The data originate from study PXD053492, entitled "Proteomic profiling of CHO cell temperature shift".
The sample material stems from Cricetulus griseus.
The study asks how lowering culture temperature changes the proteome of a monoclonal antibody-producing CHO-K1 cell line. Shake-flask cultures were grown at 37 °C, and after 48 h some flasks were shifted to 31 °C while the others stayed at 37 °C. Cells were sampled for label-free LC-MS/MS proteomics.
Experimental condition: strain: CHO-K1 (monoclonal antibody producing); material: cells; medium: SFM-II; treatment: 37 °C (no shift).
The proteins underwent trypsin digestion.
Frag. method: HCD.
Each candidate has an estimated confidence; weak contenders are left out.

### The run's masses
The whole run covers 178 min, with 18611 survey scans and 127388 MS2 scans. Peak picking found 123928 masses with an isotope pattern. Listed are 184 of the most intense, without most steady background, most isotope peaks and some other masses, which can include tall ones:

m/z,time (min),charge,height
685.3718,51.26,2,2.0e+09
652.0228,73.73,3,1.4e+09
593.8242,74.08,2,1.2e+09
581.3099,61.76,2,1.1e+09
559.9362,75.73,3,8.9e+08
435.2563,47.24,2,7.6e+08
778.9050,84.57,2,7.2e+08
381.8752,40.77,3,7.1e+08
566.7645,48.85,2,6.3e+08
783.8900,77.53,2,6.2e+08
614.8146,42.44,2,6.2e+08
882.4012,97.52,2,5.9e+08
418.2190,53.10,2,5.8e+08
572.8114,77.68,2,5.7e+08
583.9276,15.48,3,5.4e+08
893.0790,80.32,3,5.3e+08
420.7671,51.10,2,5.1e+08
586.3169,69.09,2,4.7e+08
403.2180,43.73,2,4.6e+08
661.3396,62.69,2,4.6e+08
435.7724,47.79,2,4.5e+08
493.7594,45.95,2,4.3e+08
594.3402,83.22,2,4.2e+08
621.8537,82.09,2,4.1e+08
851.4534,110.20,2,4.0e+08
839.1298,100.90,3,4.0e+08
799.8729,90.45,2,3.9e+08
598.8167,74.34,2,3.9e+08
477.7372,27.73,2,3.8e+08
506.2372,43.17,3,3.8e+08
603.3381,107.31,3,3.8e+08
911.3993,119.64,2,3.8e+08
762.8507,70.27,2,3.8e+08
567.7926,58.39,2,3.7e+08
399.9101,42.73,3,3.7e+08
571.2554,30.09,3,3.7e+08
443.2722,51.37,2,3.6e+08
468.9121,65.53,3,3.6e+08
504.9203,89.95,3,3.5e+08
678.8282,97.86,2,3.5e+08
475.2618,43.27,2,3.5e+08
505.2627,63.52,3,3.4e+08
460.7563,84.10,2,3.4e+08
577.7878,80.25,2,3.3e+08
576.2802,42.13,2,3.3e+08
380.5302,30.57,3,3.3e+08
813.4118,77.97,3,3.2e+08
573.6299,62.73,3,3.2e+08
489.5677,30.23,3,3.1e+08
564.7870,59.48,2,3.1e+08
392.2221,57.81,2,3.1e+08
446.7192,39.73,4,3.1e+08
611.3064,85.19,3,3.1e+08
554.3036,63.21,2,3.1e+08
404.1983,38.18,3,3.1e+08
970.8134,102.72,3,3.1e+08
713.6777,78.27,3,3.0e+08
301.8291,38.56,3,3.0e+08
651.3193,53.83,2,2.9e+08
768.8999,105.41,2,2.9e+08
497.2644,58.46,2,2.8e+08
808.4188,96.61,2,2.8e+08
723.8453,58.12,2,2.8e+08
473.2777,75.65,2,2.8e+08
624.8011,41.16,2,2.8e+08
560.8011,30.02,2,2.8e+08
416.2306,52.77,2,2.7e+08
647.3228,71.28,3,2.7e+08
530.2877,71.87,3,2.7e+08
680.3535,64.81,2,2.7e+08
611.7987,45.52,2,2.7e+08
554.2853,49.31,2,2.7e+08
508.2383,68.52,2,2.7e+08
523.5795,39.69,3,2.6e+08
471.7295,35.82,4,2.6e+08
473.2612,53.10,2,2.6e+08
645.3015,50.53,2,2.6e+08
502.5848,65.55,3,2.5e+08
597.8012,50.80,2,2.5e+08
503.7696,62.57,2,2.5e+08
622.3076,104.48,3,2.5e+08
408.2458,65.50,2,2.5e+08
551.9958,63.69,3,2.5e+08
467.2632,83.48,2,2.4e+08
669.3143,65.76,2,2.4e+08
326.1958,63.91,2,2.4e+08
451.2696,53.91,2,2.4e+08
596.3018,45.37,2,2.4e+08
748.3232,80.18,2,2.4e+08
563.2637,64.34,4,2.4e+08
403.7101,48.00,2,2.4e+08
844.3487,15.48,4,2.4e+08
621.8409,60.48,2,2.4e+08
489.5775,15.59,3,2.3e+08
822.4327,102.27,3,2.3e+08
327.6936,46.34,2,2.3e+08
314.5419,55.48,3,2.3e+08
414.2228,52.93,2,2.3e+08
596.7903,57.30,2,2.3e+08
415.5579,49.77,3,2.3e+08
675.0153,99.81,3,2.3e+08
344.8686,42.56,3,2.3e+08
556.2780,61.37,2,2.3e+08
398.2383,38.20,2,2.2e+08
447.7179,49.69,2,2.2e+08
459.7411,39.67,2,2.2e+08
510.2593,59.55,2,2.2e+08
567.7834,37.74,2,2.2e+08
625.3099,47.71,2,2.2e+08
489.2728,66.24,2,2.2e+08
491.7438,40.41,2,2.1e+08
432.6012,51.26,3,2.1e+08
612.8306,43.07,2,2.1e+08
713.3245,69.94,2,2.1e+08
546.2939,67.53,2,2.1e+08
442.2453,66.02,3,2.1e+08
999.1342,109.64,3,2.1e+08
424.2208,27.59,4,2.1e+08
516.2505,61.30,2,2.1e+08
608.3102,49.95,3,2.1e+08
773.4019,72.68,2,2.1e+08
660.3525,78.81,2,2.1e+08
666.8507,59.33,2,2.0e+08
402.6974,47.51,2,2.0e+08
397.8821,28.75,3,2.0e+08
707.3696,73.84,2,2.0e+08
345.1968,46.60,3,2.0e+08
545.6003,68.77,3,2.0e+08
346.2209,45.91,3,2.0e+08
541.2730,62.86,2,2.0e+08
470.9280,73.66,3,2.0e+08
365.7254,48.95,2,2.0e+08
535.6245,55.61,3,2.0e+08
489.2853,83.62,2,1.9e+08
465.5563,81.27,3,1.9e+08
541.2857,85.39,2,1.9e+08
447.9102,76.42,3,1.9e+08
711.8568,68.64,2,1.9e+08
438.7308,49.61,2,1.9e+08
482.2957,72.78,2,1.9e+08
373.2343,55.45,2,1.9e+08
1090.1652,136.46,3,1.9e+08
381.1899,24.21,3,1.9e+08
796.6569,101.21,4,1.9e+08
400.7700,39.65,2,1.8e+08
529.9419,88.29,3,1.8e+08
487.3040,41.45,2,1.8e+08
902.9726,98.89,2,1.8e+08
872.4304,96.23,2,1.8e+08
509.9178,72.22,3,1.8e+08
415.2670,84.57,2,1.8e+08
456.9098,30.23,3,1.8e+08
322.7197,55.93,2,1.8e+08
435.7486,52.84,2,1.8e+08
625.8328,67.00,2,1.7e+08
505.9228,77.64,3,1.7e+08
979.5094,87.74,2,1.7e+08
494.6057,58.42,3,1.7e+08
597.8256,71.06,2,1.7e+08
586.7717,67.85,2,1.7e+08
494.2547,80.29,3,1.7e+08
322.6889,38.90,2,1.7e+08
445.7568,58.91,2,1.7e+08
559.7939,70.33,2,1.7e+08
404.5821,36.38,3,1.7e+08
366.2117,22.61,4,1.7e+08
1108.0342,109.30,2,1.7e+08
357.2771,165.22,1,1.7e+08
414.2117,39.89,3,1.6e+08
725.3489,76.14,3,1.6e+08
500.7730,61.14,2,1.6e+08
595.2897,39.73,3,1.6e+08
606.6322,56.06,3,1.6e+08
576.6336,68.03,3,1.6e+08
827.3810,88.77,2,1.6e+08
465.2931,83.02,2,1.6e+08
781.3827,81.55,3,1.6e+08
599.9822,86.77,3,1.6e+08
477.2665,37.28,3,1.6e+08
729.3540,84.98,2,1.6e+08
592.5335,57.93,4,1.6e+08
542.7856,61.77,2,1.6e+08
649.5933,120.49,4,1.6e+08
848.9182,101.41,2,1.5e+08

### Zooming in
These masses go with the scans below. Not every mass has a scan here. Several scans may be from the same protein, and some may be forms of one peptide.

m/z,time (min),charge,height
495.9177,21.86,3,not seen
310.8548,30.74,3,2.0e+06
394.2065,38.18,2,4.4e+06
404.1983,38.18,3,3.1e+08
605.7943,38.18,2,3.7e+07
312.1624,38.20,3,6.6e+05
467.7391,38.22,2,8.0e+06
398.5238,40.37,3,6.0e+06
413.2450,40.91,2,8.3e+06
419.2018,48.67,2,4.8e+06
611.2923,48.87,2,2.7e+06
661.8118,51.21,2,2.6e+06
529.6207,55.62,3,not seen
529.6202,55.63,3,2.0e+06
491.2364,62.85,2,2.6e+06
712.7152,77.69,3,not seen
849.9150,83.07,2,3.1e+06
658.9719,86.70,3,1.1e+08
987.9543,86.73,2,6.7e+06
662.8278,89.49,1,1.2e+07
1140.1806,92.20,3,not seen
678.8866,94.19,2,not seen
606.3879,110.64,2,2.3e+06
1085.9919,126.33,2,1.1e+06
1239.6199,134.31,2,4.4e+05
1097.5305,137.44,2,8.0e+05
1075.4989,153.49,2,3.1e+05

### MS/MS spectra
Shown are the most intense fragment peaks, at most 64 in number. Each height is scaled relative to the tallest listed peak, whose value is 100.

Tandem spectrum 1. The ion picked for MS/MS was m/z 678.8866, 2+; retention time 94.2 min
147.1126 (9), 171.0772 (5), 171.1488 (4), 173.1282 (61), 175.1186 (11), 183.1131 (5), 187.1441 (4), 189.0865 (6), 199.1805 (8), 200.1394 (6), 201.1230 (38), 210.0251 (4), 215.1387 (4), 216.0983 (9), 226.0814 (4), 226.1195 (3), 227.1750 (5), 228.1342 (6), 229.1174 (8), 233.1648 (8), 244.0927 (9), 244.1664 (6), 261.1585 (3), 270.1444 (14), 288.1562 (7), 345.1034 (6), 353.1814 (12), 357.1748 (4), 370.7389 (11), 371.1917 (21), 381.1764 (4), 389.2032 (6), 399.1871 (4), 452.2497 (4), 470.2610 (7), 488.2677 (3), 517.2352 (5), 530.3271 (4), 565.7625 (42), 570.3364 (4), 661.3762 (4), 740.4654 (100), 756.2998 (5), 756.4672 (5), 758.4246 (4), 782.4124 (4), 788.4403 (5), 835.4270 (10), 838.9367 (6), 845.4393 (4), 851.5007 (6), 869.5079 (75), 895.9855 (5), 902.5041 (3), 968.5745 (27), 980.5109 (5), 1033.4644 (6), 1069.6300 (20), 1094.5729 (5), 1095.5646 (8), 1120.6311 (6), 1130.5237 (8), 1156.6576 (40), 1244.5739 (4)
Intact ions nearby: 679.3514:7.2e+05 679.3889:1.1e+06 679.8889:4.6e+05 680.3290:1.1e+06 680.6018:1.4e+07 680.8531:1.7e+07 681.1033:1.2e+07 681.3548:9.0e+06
Labelled peaks: internal ST-18 (171.0772), a2 (173.1282), y1 (175.1186), b2-18 (183.1131), internal ST (189.0865), internal IL-28 (199.1805), b2 (201.1230), internal IL (227.1750), internal VE (229.1174), b3-18 (270.1444), b3 (288.1562), y6^2 (370.7389), b4-18 (371.1917), b4 (389.2032), b5-18 (470.2610), b5 (488.2677), y4 (530.3271), y6 (740.4654), y7-18 (851.5007), y7 (869.5079), y8 (968.5745), y9 (1069.6300), y10 (1156.6576)
First choice: SLSTVEPIEILR (confident)

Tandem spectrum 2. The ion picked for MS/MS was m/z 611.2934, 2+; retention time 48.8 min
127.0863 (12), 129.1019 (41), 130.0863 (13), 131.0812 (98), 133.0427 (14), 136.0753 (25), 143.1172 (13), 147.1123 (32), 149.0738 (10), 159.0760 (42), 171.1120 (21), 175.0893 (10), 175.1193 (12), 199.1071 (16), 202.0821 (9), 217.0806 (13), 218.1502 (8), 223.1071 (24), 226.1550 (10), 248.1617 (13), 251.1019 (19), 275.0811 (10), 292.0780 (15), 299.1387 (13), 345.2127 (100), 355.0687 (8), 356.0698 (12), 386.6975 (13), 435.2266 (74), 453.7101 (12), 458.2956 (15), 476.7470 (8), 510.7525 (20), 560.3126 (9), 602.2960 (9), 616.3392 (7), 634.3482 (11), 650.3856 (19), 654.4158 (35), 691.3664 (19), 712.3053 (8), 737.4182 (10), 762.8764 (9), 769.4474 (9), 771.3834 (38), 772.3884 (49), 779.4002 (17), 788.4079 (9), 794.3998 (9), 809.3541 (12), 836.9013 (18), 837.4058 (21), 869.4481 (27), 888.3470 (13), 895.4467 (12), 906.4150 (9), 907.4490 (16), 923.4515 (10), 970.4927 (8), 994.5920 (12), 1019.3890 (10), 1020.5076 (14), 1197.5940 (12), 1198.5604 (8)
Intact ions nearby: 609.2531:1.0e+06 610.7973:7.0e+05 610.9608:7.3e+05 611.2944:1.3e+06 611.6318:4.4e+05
Labelled peaks: y1-18 (129.1019), y1-17 (130.0863), y1 (147.1123), b2 (202.0821), y2 (218.1502), b3 (299.1387), y8-17^2 (453.7101), y9^2 (510.7525), prec-18^2 (602.2960), y7 (794.3998), y8-17 (906.4150), y8 (923.4515), y9 (1020.5076)
First choice: SNPENTVFDAK (leaning)

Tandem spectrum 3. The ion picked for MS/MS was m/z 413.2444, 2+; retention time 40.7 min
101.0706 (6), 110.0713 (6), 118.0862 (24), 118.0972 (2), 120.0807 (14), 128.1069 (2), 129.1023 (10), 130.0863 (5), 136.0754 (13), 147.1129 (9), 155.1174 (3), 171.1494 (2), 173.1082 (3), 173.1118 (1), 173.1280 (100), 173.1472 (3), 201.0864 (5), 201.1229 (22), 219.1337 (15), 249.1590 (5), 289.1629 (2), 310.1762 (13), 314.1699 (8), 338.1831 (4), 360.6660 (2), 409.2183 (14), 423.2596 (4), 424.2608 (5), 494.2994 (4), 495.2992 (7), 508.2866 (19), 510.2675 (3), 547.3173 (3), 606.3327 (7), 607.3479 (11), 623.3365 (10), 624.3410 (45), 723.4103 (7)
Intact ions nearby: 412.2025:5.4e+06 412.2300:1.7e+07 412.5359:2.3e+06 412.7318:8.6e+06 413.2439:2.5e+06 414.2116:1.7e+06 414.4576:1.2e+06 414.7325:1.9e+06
Labelled peaks: immonium H (110.0713), y1 (118.0862), a2 (173.1280), b2 (201.1229), y2 (219.1337), b3 (338.1831), b4 (409.2183), b5 (508.2866)
First choice: VTHAVVTV (confident)

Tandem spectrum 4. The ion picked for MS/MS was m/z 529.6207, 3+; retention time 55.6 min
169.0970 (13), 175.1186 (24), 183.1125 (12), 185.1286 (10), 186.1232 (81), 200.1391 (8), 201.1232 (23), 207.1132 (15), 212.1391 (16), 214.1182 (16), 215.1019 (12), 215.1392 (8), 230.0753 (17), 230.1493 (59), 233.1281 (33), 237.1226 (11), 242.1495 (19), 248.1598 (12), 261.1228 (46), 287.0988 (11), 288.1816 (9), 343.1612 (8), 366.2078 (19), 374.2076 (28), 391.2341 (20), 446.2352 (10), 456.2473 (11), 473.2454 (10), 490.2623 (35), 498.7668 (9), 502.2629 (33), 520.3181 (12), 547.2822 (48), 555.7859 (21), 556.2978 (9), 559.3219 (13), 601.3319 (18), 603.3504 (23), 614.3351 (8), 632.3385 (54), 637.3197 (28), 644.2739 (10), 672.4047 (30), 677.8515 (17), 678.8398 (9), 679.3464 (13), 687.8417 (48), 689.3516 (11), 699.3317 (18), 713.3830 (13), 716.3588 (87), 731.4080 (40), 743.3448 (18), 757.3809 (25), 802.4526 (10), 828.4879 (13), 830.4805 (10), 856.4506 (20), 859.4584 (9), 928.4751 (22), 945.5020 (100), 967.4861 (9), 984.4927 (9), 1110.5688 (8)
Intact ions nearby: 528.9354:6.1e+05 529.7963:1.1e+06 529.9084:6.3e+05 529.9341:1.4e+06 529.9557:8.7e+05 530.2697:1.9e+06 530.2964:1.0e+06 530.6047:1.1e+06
Labelled peaks: none made
First choice: unknown

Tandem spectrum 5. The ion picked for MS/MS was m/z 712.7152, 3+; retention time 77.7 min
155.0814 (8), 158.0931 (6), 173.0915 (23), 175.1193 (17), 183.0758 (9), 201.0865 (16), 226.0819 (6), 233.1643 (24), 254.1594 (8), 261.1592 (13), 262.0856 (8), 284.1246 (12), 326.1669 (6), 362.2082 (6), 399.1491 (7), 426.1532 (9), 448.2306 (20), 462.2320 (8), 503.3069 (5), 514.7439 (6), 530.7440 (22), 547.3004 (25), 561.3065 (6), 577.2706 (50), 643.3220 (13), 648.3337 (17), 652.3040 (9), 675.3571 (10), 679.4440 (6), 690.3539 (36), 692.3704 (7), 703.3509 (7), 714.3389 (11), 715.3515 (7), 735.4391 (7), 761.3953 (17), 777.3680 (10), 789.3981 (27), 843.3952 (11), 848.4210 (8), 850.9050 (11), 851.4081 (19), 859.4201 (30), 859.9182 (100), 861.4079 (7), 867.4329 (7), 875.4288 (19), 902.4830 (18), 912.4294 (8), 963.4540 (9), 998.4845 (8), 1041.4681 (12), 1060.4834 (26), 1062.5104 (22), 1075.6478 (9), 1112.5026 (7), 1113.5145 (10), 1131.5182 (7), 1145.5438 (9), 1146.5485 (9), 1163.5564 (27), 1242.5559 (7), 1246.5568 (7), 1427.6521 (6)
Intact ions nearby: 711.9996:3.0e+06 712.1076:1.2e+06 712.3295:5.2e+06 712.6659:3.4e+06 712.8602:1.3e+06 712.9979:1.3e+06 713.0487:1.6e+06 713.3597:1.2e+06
Labelled peaks: y1-17 (158.0931), y1 (175.1193), y4 (462.2320), y10^2 (530.7440), y5 (561.3065), y6 (648.3337), b7 (679.4440), y7 (777.3680), y8 (848.4210), y9 (963.4540), y10 (1060.4834), b11 (1075.6478), y11-18 (1113.5145), y11 (1131.5182), y12 (1246.5568)
First choice: IGVAKPLPIDAPDAESVAESR at M+1 (confident)

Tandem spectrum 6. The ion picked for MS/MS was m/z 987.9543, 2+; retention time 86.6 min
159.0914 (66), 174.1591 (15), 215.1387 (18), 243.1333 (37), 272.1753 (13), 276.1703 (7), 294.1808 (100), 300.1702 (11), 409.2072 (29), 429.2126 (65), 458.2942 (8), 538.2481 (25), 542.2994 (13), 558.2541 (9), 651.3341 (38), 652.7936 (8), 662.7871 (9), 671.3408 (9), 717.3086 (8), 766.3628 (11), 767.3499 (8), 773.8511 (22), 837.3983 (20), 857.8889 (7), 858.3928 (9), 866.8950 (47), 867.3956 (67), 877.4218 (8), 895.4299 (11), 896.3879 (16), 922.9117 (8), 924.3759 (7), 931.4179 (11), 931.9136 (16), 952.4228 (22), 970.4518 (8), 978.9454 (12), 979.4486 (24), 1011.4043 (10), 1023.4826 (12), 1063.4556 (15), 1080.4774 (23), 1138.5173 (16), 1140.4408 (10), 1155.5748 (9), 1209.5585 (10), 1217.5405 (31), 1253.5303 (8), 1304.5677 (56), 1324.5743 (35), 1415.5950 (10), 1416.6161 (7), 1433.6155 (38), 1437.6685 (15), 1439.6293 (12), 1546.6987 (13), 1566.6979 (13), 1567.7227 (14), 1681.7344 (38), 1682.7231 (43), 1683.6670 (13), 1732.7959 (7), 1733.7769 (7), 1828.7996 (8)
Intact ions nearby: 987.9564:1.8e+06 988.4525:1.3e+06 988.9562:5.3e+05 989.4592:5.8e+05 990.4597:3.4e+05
Labelled peaks: immonium W (159.0914), a2 (215.1387), b2 (243.1333), internal WL-28 (272.1753), y2-18 (276.1703), y2 (294.1808), internal WL (300.1702), y3 (409.2072), b3 (429.2126), y4 (538.2481), b4 (542.2994), internal EWLE (558.2541), y5 (651.3341), y11^2 (652.7936), b11^2 (662.7871), b5 (671.3408), y12^2 (717.3086), y6 (766.3628), y13^2 (773.8511), y7 (837.3983), y14-18^2 (857.8889), y14-17^2 (858.3928), y14^2 (866.8950), y14^2+i (867.3956), b7-18 (877.4218), b7 (895.4299), y15-17^2 (922.9117), y15^2 (931.4179), y15^2+i (931.9136), y8 (952.4228), prec-18^2 (978.9454), prec-17^2 (979.4486), b8 (1023.4826), y9-17 (1063.4556), y9 (1080.4774), b9 (1138.5173), b10 (1209.5585), y10 (1217.5405), y11 (1304.5677), b11 (1324.5743), y12-18 (1415.5950), y12 (1433.6155), b12 (1437.6685), y13 (1546.6987), b13 (1566.6979), b14 (1681.7344), y14 (1732.7959), b15 (1828.7996)
First choice: IEWLESHQDADIEDFK (confident)

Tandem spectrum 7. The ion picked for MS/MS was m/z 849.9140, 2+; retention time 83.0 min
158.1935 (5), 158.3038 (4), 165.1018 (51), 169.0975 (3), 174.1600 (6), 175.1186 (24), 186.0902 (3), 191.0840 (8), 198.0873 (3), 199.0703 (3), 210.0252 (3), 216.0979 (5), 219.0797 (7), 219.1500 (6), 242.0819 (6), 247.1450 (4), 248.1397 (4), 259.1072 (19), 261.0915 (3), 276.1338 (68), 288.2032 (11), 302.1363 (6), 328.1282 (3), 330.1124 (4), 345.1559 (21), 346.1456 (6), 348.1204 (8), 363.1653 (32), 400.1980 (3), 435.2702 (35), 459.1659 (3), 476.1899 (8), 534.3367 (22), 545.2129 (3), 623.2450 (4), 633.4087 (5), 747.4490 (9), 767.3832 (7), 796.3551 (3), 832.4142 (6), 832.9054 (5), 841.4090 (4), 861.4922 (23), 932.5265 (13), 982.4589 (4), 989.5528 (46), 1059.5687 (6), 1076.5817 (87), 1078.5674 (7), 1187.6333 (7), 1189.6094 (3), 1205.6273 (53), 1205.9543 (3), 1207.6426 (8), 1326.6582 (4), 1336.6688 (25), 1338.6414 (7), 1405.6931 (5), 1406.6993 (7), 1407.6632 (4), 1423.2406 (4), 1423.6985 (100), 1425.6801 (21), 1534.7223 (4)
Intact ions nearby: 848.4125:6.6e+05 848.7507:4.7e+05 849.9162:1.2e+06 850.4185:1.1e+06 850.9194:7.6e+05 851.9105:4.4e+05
Labelled peaks: y1 (175.1186), internal SM-28 (191.0840), internal QS-18 (198.0873), internal QS (216.0979), internal SM (219.0797), internal VF-28 (219.1500), internal VF (247.1450), a2 (248.1397), b2-17 (259.1072), internal ME (261.0915), b2 (276.1338), y2 (288.2032), internal SME-18 (330.1124), b3-18 (345.1559), internal SME (348.1204), b3 (363.1653), y3 (435.2702), b4-18 (476.1899), y4 (534.3367), b5 (623.2450), y5 (633.4087), y6 (747.4490), y14-18^2 (767.3832), prec-17^2 (841.4090), y7 (861.4922), y8 (932.5265), y9 (989.5528), y10 (1076.5817), y11 (1205.6273), y12 (1336.6688), y13-18 (1405.6931), y13-18+i (1406.6993), y13 (1423.6985), y14-17 (1534.7223)
First choice: FQSMESGANNVVFIR (confident)

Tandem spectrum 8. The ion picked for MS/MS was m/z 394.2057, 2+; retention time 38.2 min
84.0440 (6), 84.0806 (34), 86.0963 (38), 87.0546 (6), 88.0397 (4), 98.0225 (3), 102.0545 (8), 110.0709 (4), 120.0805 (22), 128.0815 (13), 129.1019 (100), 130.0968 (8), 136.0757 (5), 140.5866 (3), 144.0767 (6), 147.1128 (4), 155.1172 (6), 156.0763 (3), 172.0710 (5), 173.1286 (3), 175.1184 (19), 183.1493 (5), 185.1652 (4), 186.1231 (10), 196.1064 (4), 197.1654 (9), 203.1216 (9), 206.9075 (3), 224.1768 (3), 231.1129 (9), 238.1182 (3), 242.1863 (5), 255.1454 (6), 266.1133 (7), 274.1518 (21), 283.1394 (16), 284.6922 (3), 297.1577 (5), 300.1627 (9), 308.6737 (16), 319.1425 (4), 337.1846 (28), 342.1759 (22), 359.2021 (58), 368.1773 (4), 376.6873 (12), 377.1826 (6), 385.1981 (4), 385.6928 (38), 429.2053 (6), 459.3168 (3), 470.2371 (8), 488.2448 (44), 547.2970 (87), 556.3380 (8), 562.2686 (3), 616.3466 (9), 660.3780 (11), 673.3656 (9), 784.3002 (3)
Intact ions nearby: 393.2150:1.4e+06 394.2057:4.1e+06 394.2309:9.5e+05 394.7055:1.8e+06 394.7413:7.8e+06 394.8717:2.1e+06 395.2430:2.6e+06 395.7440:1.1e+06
Labelled peaks: immonium E-18 (84.0440), immonium K-17 (84.0806), a1 (87.0546), immonium E (102.0545), a2 (144.0767), b2 (172.0710), y1 (175.1184), b3-17 (283.1394), b3 (300.1627), y5^2 (308.6737), y6^2 (337.1846), y3-17 (342.1759), y3 (359.2021), prec-18^2 (385.1981), prec-17^2 (385.6928), b4 (429.2053), y4-18 (470.2371), y4 (488.2448), y6 (673.3656)
First choice: NGKEPSR (confident)

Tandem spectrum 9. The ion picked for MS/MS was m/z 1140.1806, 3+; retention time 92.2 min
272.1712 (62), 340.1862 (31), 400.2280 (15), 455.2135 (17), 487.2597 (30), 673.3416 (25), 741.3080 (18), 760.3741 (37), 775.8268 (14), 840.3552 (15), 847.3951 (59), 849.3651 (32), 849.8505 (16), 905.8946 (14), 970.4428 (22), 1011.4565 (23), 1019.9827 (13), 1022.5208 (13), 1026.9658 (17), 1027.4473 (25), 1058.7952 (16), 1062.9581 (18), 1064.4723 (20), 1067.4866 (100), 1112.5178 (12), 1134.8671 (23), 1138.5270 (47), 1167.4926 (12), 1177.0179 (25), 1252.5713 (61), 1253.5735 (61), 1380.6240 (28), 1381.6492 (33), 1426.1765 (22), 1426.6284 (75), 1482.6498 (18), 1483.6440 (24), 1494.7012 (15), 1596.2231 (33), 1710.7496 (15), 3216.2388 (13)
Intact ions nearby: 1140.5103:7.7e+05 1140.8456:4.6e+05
Labelled peaks: y2 (272.1712), internal IPE (340.1862), y3 (400.2280), b4 (455.2135), y4 (487.2597), y5 (673.3416), y6 (760.3741), y7 (847.3951), b18-17^2 (1011.4565), y9 (1067.4866), y10 (1138.5270), y11 (1252.5713), y11+i (1253.5735), y12 (1380.6240), y26^2 (1482.6498)
First choice: DIPELPEREEGEGEESELQNAGYSSWSQPR (fairly confident)

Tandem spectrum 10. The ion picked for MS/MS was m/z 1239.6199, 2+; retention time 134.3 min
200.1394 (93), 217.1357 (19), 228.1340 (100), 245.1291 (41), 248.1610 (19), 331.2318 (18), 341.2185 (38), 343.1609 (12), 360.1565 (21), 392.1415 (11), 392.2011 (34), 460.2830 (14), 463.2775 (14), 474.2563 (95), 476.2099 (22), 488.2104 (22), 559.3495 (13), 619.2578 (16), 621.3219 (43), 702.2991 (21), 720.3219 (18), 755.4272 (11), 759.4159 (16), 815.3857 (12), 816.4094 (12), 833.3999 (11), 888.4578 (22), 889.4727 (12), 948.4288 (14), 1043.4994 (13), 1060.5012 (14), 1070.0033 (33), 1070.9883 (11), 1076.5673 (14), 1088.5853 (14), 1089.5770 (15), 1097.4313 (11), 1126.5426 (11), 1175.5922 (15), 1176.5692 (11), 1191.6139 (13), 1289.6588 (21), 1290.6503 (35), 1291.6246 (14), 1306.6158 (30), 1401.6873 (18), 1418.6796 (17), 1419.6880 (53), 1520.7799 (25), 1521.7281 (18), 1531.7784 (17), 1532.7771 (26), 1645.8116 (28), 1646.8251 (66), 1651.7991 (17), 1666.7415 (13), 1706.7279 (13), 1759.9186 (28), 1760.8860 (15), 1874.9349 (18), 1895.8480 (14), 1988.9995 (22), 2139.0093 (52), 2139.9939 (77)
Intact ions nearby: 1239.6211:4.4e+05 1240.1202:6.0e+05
Labelled peaks: a2 (217.1357), b2 (245.1291), y3 (331.2318), b3 (392.2011), y4 (460.2830), y5 (559.3495), b6 (720.3219), y7 (759.4159), b7-17 (816.4094), y8 (888.4578), b9-17 (1043.4994), y10 (1088.5853), y11 (1175.5922), y12 (1289.6588), y13-17 (1401.6873), y13 (1418.6796), y14 (1531.7784), y14+i (1532.7771), y15 (1645.8116)
First choice: LMFVNDINLENSSLEEAVEALK (confident)
Looks chimeric with: NIIPFDQMTIDDLNEVFPETK [z=2] - b2 (228.1340), y2 (248.1610), b3 (341.2185), y4 (474.2563), y5 (621.3219), b9 (1060.5012), y11 (1306.6158), y12 (1419.6880)

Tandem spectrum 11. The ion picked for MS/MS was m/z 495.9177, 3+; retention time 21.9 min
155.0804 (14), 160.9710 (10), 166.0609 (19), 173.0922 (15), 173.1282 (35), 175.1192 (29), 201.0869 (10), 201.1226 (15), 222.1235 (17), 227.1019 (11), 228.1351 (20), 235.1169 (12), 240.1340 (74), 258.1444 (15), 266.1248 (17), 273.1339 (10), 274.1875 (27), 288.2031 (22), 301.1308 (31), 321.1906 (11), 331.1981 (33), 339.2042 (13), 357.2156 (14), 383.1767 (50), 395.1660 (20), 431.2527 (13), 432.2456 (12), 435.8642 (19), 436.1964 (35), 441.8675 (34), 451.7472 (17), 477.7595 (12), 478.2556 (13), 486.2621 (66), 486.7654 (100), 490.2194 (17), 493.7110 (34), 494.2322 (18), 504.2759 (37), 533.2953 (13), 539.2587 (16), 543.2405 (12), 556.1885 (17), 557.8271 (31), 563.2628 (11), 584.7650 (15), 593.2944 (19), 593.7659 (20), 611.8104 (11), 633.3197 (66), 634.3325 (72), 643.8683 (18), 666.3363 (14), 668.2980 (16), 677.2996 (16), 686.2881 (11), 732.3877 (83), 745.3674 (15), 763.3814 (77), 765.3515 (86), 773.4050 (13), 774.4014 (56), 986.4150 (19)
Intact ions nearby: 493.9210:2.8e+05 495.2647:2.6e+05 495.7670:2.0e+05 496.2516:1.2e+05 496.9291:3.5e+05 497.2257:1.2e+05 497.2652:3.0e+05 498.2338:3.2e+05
Labelled peaks: y1 (175.1192), b2 (266.1248), y6^2 (383.1767), b3 (395.1660), b4 (494.2322), y4 (539.2587), b5 (593.2944), y11-17^2 (666.3363), y5 (668.2980), y6 (765.3515)
First choice: HQEVVKPEYNSR (confident)

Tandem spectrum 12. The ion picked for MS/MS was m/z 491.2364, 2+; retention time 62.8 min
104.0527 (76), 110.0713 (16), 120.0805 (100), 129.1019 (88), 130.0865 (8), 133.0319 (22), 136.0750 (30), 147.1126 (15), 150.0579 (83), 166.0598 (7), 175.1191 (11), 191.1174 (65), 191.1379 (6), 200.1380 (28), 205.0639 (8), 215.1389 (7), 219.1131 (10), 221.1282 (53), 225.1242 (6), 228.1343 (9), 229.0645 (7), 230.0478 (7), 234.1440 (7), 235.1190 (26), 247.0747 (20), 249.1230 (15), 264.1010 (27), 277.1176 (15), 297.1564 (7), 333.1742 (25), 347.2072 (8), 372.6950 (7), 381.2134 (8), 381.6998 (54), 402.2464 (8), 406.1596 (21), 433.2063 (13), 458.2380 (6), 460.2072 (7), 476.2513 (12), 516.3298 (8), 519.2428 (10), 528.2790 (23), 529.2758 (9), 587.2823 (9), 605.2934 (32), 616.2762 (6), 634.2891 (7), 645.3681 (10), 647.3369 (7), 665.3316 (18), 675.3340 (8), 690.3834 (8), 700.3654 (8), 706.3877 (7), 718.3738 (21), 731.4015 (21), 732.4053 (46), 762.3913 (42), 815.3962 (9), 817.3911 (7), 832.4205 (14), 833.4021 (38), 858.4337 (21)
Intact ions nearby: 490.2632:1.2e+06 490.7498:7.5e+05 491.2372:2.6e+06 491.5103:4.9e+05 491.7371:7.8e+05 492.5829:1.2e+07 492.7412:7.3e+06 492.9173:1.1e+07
Labelled peaks: immonium M (104.0527), immonium F (120.0805), y1 (150.0579), b2 (200.1380), y2-17 (247.0747), y2 (264.1010), b3 (347.2072), internal FEE (406.1596), b4-18 (458.2380), b4 (476.2513), internal FEEL (519.2428), b5-18 (587.2823), b5 (605.2934), a6 (690.3834), b6-18 (700.3654), b6 (718.3738), b7-17 (815.3962), b7 (832.4205)
First choice: AKFEELNM (confident)

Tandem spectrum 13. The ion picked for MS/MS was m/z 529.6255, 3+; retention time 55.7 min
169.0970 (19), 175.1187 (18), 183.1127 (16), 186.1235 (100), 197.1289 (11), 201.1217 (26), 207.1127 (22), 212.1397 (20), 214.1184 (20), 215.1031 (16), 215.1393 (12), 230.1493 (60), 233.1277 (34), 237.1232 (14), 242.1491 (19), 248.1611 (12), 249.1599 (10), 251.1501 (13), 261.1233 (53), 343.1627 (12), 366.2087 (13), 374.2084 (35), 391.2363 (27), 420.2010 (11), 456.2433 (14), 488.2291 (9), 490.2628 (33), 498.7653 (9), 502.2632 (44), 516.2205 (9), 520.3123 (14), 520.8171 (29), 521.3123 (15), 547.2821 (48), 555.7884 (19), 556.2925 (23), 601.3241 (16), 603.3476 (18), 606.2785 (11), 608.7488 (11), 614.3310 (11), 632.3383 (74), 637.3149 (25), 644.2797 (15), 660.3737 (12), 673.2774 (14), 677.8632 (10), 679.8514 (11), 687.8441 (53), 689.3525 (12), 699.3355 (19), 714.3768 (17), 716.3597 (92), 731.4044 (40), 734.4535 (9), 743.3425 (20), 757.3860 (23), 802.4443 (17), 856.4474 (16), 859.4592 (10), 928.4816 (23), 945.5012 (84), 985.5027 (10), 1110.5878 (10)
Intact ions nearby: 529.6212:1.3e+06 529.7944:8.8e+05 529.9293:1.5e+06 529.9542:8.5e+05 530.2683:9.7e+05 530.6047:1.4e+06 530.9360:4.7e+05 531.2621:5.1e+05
Labelled peaks: none made
First choice: unassigned

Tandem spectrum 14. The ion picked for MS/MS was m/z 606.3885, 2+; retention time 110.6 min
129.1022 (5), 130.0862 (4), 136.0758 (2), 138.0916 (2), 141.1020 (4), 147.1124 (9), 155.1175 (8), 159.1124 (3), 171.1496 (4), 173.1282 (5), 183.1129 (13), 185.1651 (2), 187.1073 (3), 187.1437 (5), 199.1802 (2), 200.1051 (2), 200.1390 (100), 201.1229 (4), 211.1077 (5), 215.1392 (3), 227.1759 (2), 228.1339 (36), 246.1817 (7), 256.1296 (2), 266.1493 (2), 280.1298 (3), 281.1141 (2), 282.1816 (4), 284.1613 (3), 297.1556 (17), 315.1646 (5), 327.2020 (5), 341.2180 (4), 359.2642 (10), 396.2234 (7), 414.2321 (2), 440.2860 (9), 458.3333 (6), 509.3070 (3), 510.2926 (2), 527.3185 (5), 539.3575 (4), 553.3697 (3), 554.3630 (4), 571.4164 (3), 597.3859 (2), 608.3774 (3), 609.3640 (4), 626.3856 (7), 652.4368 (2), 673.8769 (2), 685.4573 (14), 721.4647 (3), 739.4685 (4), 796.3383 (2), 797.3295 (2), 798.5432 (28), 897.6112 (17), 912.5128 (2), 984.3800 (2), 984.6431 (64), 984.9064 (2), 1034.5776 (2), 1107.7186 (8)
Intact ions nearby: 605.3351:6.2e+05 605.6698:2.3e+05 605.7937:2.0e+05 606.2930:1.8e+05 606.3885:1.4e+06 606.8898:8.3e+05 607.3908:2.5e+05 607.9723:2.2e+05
Labelled peaks: y1-18 (129.1022), y1-17 (130.0862), y1 (147.1124), internal SV-28 (159.1124), internal LS-28 (173.1282), internal LS-18 (183.1129), internal SV (187.1073), a2 (200.1390), internal LS (201.1229), b2-17 (211.1077), b2 (228.1339), y2 (246.1817), b3-18 (297.1556), b3 (315.1646), internal VLN (327.2020), internal LNL (341.2180), y3 (359.2642), b4-18 (396.2234), b4 (414.2321), internal VLNL (440.2860), y4 (458.3333), b5-18 (509.3070), b5-17 (510.2926), b5 (527.3185), y5 (571.4164), prec-18^2 (597.3859), y6 (685.4573), y7 (798.5432), y8 (897.6112), y9 (984.6431)
First choice: NLSVLNLVIVK (confident)

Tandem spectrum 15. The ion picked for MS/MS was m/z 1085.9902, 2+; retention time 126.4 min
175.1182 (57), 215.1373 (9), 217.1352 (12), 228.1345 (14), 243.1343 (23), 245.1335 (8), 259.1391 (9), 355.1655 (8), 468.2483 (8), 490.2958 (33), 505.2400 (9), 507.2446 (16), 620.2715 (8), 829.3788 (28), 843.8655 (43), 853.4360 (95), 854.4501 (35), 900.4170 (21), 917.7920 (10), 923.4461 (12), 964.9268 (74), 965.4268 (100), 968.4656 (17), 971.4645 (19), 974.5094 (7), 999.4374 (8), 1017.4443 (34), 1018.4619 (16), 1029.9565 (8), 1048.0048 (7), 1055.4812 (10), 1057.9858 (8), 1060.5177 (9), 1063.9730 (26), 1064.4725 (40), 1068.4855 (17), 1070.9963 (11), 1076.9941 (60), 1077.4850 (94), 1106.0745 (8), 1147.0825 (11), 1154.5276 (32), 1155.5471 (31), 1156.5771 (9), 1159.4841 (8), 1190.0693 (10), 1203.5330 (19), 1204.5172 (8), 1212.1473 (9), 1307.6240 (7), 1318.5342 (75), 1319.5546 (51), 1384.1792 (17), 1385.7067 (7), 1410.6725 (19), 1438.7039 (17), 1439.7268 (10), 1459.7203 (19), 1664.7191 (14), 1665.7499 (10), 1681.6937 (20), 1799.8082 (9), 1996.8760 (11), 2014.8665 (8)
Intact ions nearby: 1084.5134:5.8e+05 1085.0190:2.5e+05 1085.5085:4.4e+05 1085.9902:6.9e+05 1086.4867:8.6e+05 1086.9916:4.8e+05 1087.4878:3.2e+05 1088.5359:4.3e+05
Labelled peaks: y1 (175.1182), a2 (215.1373), b2 (243.1343), y2-17 (259.1391), y4 (490.2958), b4 (507.2446), y7 (853.4360), y16^2 (964.9268), y16^2+i (965.4268), y8 (968.4656), b8-18 (999.4374), b8 (1017.4443), prec-18^2 (1076.9941), prec-17^2 (1077.4850), y10 (1154.5276), b10 (1203.5330), b11 (1318.5342), y14 (1664.7191), b14 (1681.6937), b17 (1996.8760)
First choice: IEIESFFEGEDFSETLTR plus a sodium ion in place of a proton (+21.982 Da), site not determined (tentative)

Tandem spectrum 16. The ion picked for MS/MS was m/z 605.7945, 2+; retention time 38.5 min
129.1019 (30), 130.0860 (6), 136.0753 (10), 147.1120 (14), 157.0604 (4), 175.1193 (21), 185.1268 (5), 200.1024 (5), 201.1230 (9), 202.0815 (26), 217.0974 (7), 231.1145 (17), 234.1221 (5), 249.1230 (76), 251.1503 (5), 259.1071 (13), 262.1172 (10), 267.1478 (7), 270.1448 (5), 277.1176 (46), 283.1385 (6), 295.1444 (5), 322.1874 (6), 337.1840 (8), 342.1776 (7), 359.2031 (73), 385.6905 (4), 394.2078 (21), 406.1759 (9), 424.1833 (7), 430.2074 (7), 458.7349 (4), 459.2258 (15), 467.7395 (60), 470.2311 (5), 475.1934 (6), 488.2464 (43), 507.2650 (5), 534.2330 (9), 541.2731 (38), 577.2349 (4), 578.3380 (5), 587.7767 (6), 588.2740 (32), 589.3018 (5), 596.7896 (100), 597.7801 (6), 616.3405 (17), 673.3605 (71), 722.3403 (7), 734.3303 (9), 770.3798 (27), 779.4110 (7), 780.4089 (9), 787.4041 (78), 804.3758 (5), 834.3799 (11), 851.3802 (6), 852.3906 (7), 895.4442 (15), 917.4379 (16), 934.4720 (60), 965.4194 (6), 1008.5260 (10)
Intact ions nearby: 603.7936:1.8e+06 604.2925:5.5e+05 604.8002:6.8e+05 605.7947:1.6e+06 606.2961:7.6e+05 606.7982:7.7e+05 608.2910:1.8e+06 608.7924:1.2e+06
Relative to scan 8, this peptide measures about 423.18 Da heavier. The two peak together, so the shorter may have broken off the longer in the ion source. Recurring here: that scan's y1, y3, y4, y6 and y6^2. Moved by the same mass: that scan's b4 to 852.3906 (b7 here).
Labelled peaks: y1 (175.1193), internal FN-28 (234.1221), a2 (249.1230), b2-18 (259.1071), internal FN (262.1172), internal FF-28 (267.1478), b2 (277.1176), internal FF (295.1444), y6^2 (337.1840), y3-17 (342.1776), y3 (359.2031), y7-17^2 (385.6905), y7^2 (394.2078), b3-18 (406.1759), b3 (424.1833), y8-18^2 (458.7349), y8-17^2 (459.2258), y8^2 (467.7395), y4-18 (470.2311), y4 (488.2464), y9^2 (541.2731), b5-18 (577.2349), prec-18^2 (596.7896), y5 (616.3405), y6 (673.3605), y7-17 (770.3798), y7 (787.4041), b7-18 (834.3799), b7 (852.3906), y8-17 (917.4379), y8 (934.4720)
First choice: EFFNGKEPSR (confident)

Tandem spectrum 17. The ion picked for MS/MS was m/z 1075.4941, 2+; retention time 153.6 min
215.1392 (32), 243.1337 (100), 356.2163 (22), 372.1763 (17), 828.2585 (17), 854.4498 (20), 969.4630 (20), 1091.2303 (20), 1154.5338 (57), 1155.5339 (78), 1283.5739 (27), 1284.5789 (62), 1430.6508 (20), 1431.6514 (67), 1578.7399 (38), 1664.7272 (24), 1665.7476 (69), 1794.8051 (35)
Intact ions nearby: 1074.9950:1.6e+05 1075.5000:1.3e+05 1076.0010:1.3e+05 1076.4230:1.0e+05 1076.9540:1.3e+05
Labelled peaks: none made
First choice: not identified

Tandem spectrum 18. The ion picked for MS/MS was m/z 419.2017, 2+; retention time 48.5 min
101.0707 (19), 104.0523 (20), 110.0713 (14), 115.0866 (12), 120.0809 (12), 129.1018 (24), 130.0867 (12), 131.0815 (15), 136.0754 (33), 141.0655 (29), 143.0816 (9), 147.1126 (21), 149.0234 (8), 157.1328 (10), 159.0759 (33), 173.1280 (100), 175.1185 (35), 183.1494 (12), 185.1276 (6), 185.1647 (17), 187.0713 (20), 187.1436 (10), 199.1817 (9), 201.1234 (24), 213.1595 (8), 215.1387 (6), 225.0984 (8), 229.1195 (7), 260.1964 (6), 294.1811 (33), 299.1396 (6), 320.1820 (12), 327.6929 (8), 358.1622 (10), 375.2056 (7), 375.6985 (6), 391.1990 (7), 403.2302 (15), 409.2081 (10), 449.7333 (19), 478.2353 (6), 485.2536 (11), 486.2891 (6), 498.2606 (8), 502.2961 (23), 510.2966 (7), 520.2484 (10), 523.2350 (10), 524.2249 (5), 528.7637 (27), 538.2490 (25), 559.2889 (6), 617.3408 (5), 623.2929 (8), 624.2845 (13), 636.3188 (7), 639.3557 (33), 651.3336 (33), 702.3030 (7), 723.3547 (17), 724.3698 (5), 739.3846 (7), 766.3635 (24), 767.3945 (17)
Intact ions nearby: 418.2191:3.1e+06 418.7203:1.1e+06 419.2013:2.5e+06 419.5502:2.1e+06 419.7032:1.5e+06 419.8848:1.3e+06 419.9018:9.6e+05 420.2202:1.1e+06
Compared with scan 6, the neutral mass is about 1137.51 Da lighter. Recurring here: that scan's y2, y3, y4, y5 and y6. Moved by the same mass: scan 6's b11 to 187.0713 (b2 here).
Labelled peaks: immonium F (120.0809), y1-18 (129.1018), y1-17 (130.0867), y1 (147.1126), a2 (159.0759), b2 (187.0713), y2 (294.1811), internal DIE (358.1622), y3-18 (391.1990), y3 (409.2081), y4 (538.2490), y5 (651.3336), y6 (766.3635)
First choice: ADIEDFK (confident)

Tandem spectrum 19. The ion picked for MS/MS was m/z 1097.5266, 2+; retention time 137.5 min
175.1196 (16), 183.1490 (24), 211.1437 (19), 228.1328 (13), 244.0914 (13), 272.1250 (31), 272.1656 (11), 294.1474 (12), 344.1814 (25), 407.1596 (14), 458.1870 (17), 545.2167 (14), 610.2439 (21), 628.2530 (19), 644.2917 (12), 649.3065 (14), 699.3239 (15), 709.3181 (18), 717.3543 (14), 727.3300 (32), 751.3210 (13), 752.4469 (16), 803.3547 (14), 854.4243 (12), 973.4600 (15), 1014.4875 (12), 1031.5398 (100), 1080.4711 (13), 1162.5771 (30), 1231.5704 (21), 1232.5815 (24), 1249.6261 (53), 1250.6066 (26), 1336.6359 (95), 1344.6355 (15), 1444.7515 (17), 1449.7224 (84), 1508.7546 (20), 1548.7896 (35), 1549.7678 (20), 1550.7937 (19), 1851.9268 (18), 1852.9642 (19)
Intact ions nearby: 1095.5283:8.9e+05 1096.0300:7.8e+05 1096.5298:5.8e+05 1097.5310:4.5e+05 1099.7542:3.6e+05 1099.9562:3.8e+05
Labelled peaks: y1 (175.1196), internal GVA (228.1328), b3 (272.1250), b5 (458.1870), b6 (545.2167), b7-18 (628.2530), b8-18 (727.3300), b11-18 (1014.4875), y8 (1031.5398), y9 (1162.5771), y10-17 (1232.5815), y10 (1249.6261), y11 (1336.6359), y12 (1449.7224), y13 (1548.7896), y16 (1851.9268)
First choice: DGVADSTVLSSMPC[+57.0215]LLMELR (confident)

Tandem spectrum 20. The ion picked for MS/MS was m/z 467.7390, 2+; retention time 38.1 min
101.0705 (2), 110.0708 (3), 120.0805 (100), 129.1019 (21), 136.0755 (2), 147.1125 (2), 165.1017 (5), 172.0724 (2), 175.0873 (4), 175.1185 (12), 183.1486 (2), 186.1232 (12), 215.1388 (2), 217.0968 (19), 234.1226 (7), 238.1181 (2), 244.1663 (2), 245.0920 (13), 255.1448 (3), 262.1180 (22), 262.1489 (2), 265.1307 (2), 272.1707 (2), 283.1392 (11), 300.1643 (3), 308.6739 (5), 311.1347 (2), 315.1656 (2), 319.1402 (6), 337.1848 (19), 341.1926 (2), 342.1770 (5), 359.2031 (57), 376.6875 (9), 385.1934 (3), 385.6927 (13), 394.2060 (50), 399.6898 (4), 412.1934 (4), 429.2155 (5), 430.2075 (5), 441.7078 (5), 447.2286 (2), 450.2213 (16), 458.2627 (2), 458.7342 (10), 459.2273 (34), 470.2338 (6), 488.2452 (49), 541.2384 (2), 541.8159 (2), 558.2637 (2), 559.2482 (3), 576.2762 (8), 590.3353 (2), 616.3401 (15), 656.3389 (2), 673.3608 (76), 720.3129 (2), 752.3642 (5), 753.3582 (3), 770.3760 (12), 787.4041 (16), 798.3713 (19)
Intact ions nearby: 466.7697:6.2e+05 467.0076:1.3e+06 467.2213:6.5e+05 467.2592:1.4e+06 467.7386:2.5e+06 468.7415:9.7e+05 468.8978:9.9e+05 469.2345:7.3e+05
Relative to scan 8, this peptide measures about 147.07 Da heavier. The peaks in common include scan 8's y1, y3, y4, y5^2, y6 and y6^2. Moved by the same mass: scan 8's b2 to 319.1402 (b3 here), b4 to 576.2762 (b5 here).
Labelled peaks: immonium F (120.0805), internal NG (172.0724), y1 (175.1185), internal GK (186.1232), a2 (234.1226), b2-17 (245.0920), b2 (262.1180), y2 (262.1489), internal NGK (300.1643), y5^2 (308.6739), internal GKE (315.1656), b3 (319.1402), y6^2 (337.1848), y3-18 (341.1926), y3-17 (342.1770), y3 (359.2031), y7-17^2 (385.6927), y7^2 (394.2060), b4-17 (430.2075), prec-18^2 (458.7342), prec-17^2 (459.2273), y4-18 (470.2338), y4 (488.2452), b5-18 (558.2637), b5-17 (559.2482), b5 (576.2762), y5 (616.3401), y6-17 (656.3389), y6 (673.3608), y7-17 (770.3760), y7 (787.4041)
First choice: FNGKEPSR (confident)

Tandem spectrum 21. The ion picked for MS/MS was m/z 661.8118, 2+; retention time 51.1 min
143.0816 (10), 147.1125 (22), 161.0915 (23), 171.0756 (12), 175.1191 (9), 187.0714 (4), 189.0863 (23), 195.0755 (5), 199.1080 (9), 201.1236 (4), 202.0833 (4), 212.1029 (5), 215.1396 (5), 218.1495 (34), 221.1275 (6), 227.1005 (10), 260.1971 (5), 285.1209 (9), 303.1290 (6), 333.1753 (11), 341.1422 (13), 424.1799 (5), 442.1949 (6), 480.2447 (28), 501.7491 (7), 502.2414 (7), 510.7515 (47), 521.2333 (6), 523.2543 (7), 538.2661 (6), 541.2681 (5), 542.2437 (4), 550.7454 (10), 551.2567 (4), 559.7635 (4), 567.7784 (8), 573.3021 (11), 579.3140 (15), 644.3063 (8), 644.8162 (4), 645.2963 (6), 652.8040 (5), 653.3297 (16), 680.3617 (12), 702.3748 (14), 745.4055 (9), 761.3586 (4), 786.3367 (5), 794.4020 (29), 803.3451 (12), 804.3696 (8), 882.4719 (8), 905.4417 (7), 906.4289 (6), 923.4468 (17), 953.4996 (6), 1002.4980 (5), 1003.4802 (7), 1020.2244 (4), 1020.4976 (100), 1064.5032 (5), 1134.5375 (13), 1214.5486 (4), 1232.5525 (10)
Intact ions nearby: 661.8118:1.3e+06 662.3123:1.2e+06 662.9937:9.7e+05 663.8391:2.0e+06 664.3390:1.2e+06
Labelled peaks: y1 (147.1125), a2 (161.0915), b2-18 (171.0756), internal DA (187.0714), b2 (189.0863), internal PE-28 (199.1080), y2-17 (201.1236), internal SN (202.0833), internal NP (212.1029), y2 (218.1495), internal PE (227.1005), b3-18 (285.1209), b3 (303.1290), y3 (333.1753), internal NPE (341.1422), internal PENT (442.1949), y4 (480.2447), y9-18^2 (501.7491), y9-17^2 (502.2414), y9^2 (510.7515), y10^2 (567.7784), y5 (579.3140), prec-18^2 (652.8040), y6 (680.3617), y7 (794.4020), y8-18 (905.4417), y8-17 (906.4289), y8 (923.4468), y9-18 (1002.4980), y9-17 (1003.4802), y9 (1020.4976), y10 (1134.5375)
First choice: TSNPENTVFDAK (confident)

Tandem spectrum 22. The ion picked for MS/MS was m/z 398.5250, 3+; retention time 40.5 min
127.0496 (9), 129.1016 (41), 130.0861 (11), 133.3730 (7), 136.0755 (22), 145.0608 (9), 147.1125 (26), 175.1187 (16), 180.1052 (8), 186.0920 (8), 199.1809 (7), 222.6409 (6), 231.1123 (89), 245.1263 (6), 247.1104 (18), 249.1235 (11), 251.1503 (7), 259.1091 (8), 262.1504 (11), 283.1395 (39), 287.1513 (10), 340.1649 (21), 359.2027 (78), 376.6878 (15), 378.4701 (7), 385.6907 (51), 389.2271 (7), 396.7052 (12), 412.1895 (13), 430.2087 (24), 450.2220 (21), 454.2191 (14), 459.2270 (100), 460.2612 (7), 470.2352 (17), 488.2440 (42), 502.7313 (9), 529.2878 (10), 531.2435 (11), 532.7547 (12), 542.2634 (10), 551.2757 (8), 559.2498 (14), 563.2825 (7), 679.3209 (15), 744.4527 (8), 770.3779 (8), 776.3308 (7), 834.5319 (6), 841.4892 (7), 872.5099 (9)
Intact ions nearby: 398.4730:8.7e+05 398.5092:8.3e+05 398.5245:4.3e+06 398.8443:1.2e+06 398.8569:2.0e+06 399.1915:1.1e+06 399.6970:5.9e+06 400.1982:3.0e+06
Against scan 16, this peptide measures about 17.02 Da lighter. Recurring here: that scan's y1, y3 and y4. Shifted by that mass, divided by the ion's charge: scan 16's y7 to 770.3779, y7^2 to 385.6907, y8^2 to 459.2270, y9^2 to 532.7547.
Labelled peaks: y1 (175.1187), y3^2 (180.1052), y2-17 (245.1263), a2 (249.1235), b2-18 (259.1091), y2 (262.1504), internal N[-17.0265]GK (283.1395), y3 (359.2027), y7-18^2 (376.6878), y7^2 (385.6907), internal FN[-17.0265]GK (430.2087), y8-18^2 (450.2220), y8^2 (459.2270), y4-18 (470.2352), y4 (488.2440), y9^2 (532.7547), y7 (770.3779)
First choice: EFFN[-17.0265]GKEPSR (leaning)

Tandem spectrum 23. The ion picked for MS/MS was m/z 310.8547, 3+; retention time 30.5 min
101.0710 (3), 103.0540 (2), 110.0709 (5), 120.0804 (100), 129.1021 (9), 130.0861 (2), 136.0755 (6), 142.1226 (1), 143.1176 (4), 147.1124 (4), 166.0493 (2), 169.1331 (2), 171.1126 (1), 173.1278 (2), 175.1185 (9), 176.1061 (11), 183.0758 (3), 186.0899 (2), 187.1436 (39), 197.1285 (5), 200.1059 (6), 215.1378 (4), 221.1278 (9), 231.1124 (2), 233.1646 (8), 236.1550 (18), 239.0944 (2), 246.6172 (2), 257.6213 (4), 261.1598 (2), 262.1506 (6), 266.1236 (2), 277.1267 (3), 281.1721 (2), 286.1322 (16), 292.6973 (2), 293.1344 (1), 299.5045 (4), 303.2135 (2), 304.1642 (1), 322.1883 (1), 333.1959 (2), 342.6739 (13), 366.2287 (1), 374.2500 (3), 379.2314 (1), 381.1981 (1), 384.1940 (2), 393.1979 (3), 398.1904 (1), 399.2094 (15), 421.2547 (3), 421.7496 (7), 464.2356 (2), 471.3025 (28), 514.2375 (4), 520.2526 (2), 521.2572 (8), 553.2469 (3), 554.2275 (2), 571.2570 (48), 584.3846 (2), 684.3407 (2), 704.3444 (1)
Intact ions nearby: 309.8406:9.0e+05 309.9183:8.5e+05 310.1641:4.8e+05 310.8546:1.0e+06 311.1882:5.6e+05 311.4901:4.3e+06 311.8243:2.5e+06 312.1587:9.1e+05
Labelled peaks: immonium Q (101.0710), immonium F (120.0804), y1 (175.1185), b2-17 (183.0758), y4^2 (236.1550), y5^2 (292.6973), y2 (303.2135), y6^2 (366.2287), y3 (374.2500), y7-17^2 (421.7496), y4 (471.3025), y5 (584.3846)
First choice: AQFLPAKR (confident)
Looks chimeric with: FTIGDHSR [z=3] - y2 (262.1506), y3 (399.2094), y4 (514.2375), y5 (571.2570), y6 (684.3407)

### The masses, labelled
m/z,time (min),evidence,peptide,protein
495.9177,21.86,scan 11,HQEVVKPEYNSR,Tfb2m
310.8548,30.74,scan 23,AQFLPAKR,THUMP domain-containing protein 1 (A0A061IDD6)
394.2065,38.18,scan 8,NGKEPSR,HSPA5
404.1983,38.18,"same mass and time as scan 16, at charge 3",EFFNGKEPSR,HSPA5
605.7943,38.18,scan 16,EFFNGKEPSR,HSPA5
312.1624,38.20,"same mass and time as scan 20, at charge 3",FNGKEPSR,HSPA5
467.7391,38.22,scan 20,FNGKEPSR,HSPA5
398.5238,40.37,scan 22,EFFN[-17.0265]GKEPSR (uncertain),"HSPA5, if the peptide is right"
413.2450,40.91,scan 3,VTHAVVTV,HSPA5
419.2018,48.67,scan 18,ADIEDFK,HSPA5
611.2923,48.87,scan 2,SNPENTVFDAK (uncertain),"HSPA5, if the peptide is right"
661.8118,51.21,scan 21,TSNPENTVFDAK,HSPA5
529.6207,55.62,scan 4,unknown,-
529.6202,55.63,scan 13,unknown,-
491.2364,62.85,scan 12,AKFEELNM,HSPA5
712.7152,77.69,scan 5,IGVAKPLPIDAPDAESVAESR at M+1,a variant or close relative of Mpdz
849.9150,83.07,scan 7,FQSMESGANNVVFIR,THUMP domain-containing protein 1 (A0A061IDD6)
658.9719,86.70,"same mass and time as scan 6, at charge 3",IEWLESHQDADIEDFK,HSPA5
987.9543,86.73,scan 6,IEWLESHQDADIEDFK,HSPA5
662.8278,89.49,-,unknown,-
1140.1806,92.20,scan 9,DIPELPEREEGEGEESELQNAGYSSWSQPR,Mpdz
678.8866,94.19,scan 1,SLSTVEPIEILR,Tfb2m
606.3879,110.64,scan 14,NLSVLNLVIVK,Rps6
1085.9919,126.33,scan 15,"IEIESFFEGEDFSETLTR and a sodium ion in place of a proton (+21.982 Da), position not fixed by the fragments (only a guess)","HSPA5, if the peptide is right"
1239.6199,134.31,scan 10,LMFVNDINLENSSLEEAVEALK,Mpdz
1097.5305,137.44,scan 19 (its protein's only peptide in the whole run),DGVADSTVLSSMPC[+57.0215]LLMELR,E3 ubiquitin-protein ligase Arkadia N-terminal domain-containing protein (A0A061IGY8) (rests on one peptide)
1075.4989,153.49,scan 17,unknown,-

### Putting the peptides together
- Scans 1 and 11: 2 peptides of rRNA adenine N(6)-methyltransferase (Tfb2m, A0A8C2LEF8). These scans cover residues 158-169 and 340-351 of its 397 residues.
- Scans 3, 6, 8, 12, 16, 18, 20 and 21: 8 peptides of Endoplasmic reticulum chaperone BiP (HSPA5, G3I8R9). These scans cover residues 85-96, 165-172, 325-332, 377-386 and 602-617 of its 654 residues. Scans 2, 15 and 22 may belong here too.
- Scans 5, 9 and 10: 3 peptides of Multiple PDZ domain protein (Mpdz, A0A8C2N0K3) or of its close relatives.
- Scans 7 and 23: 2 peptides of THUMP domain-containing protein 1 (H671_3g9171, A0A061IDD6). These scans cover residues 20-27 and 117-131 of its 430 residues.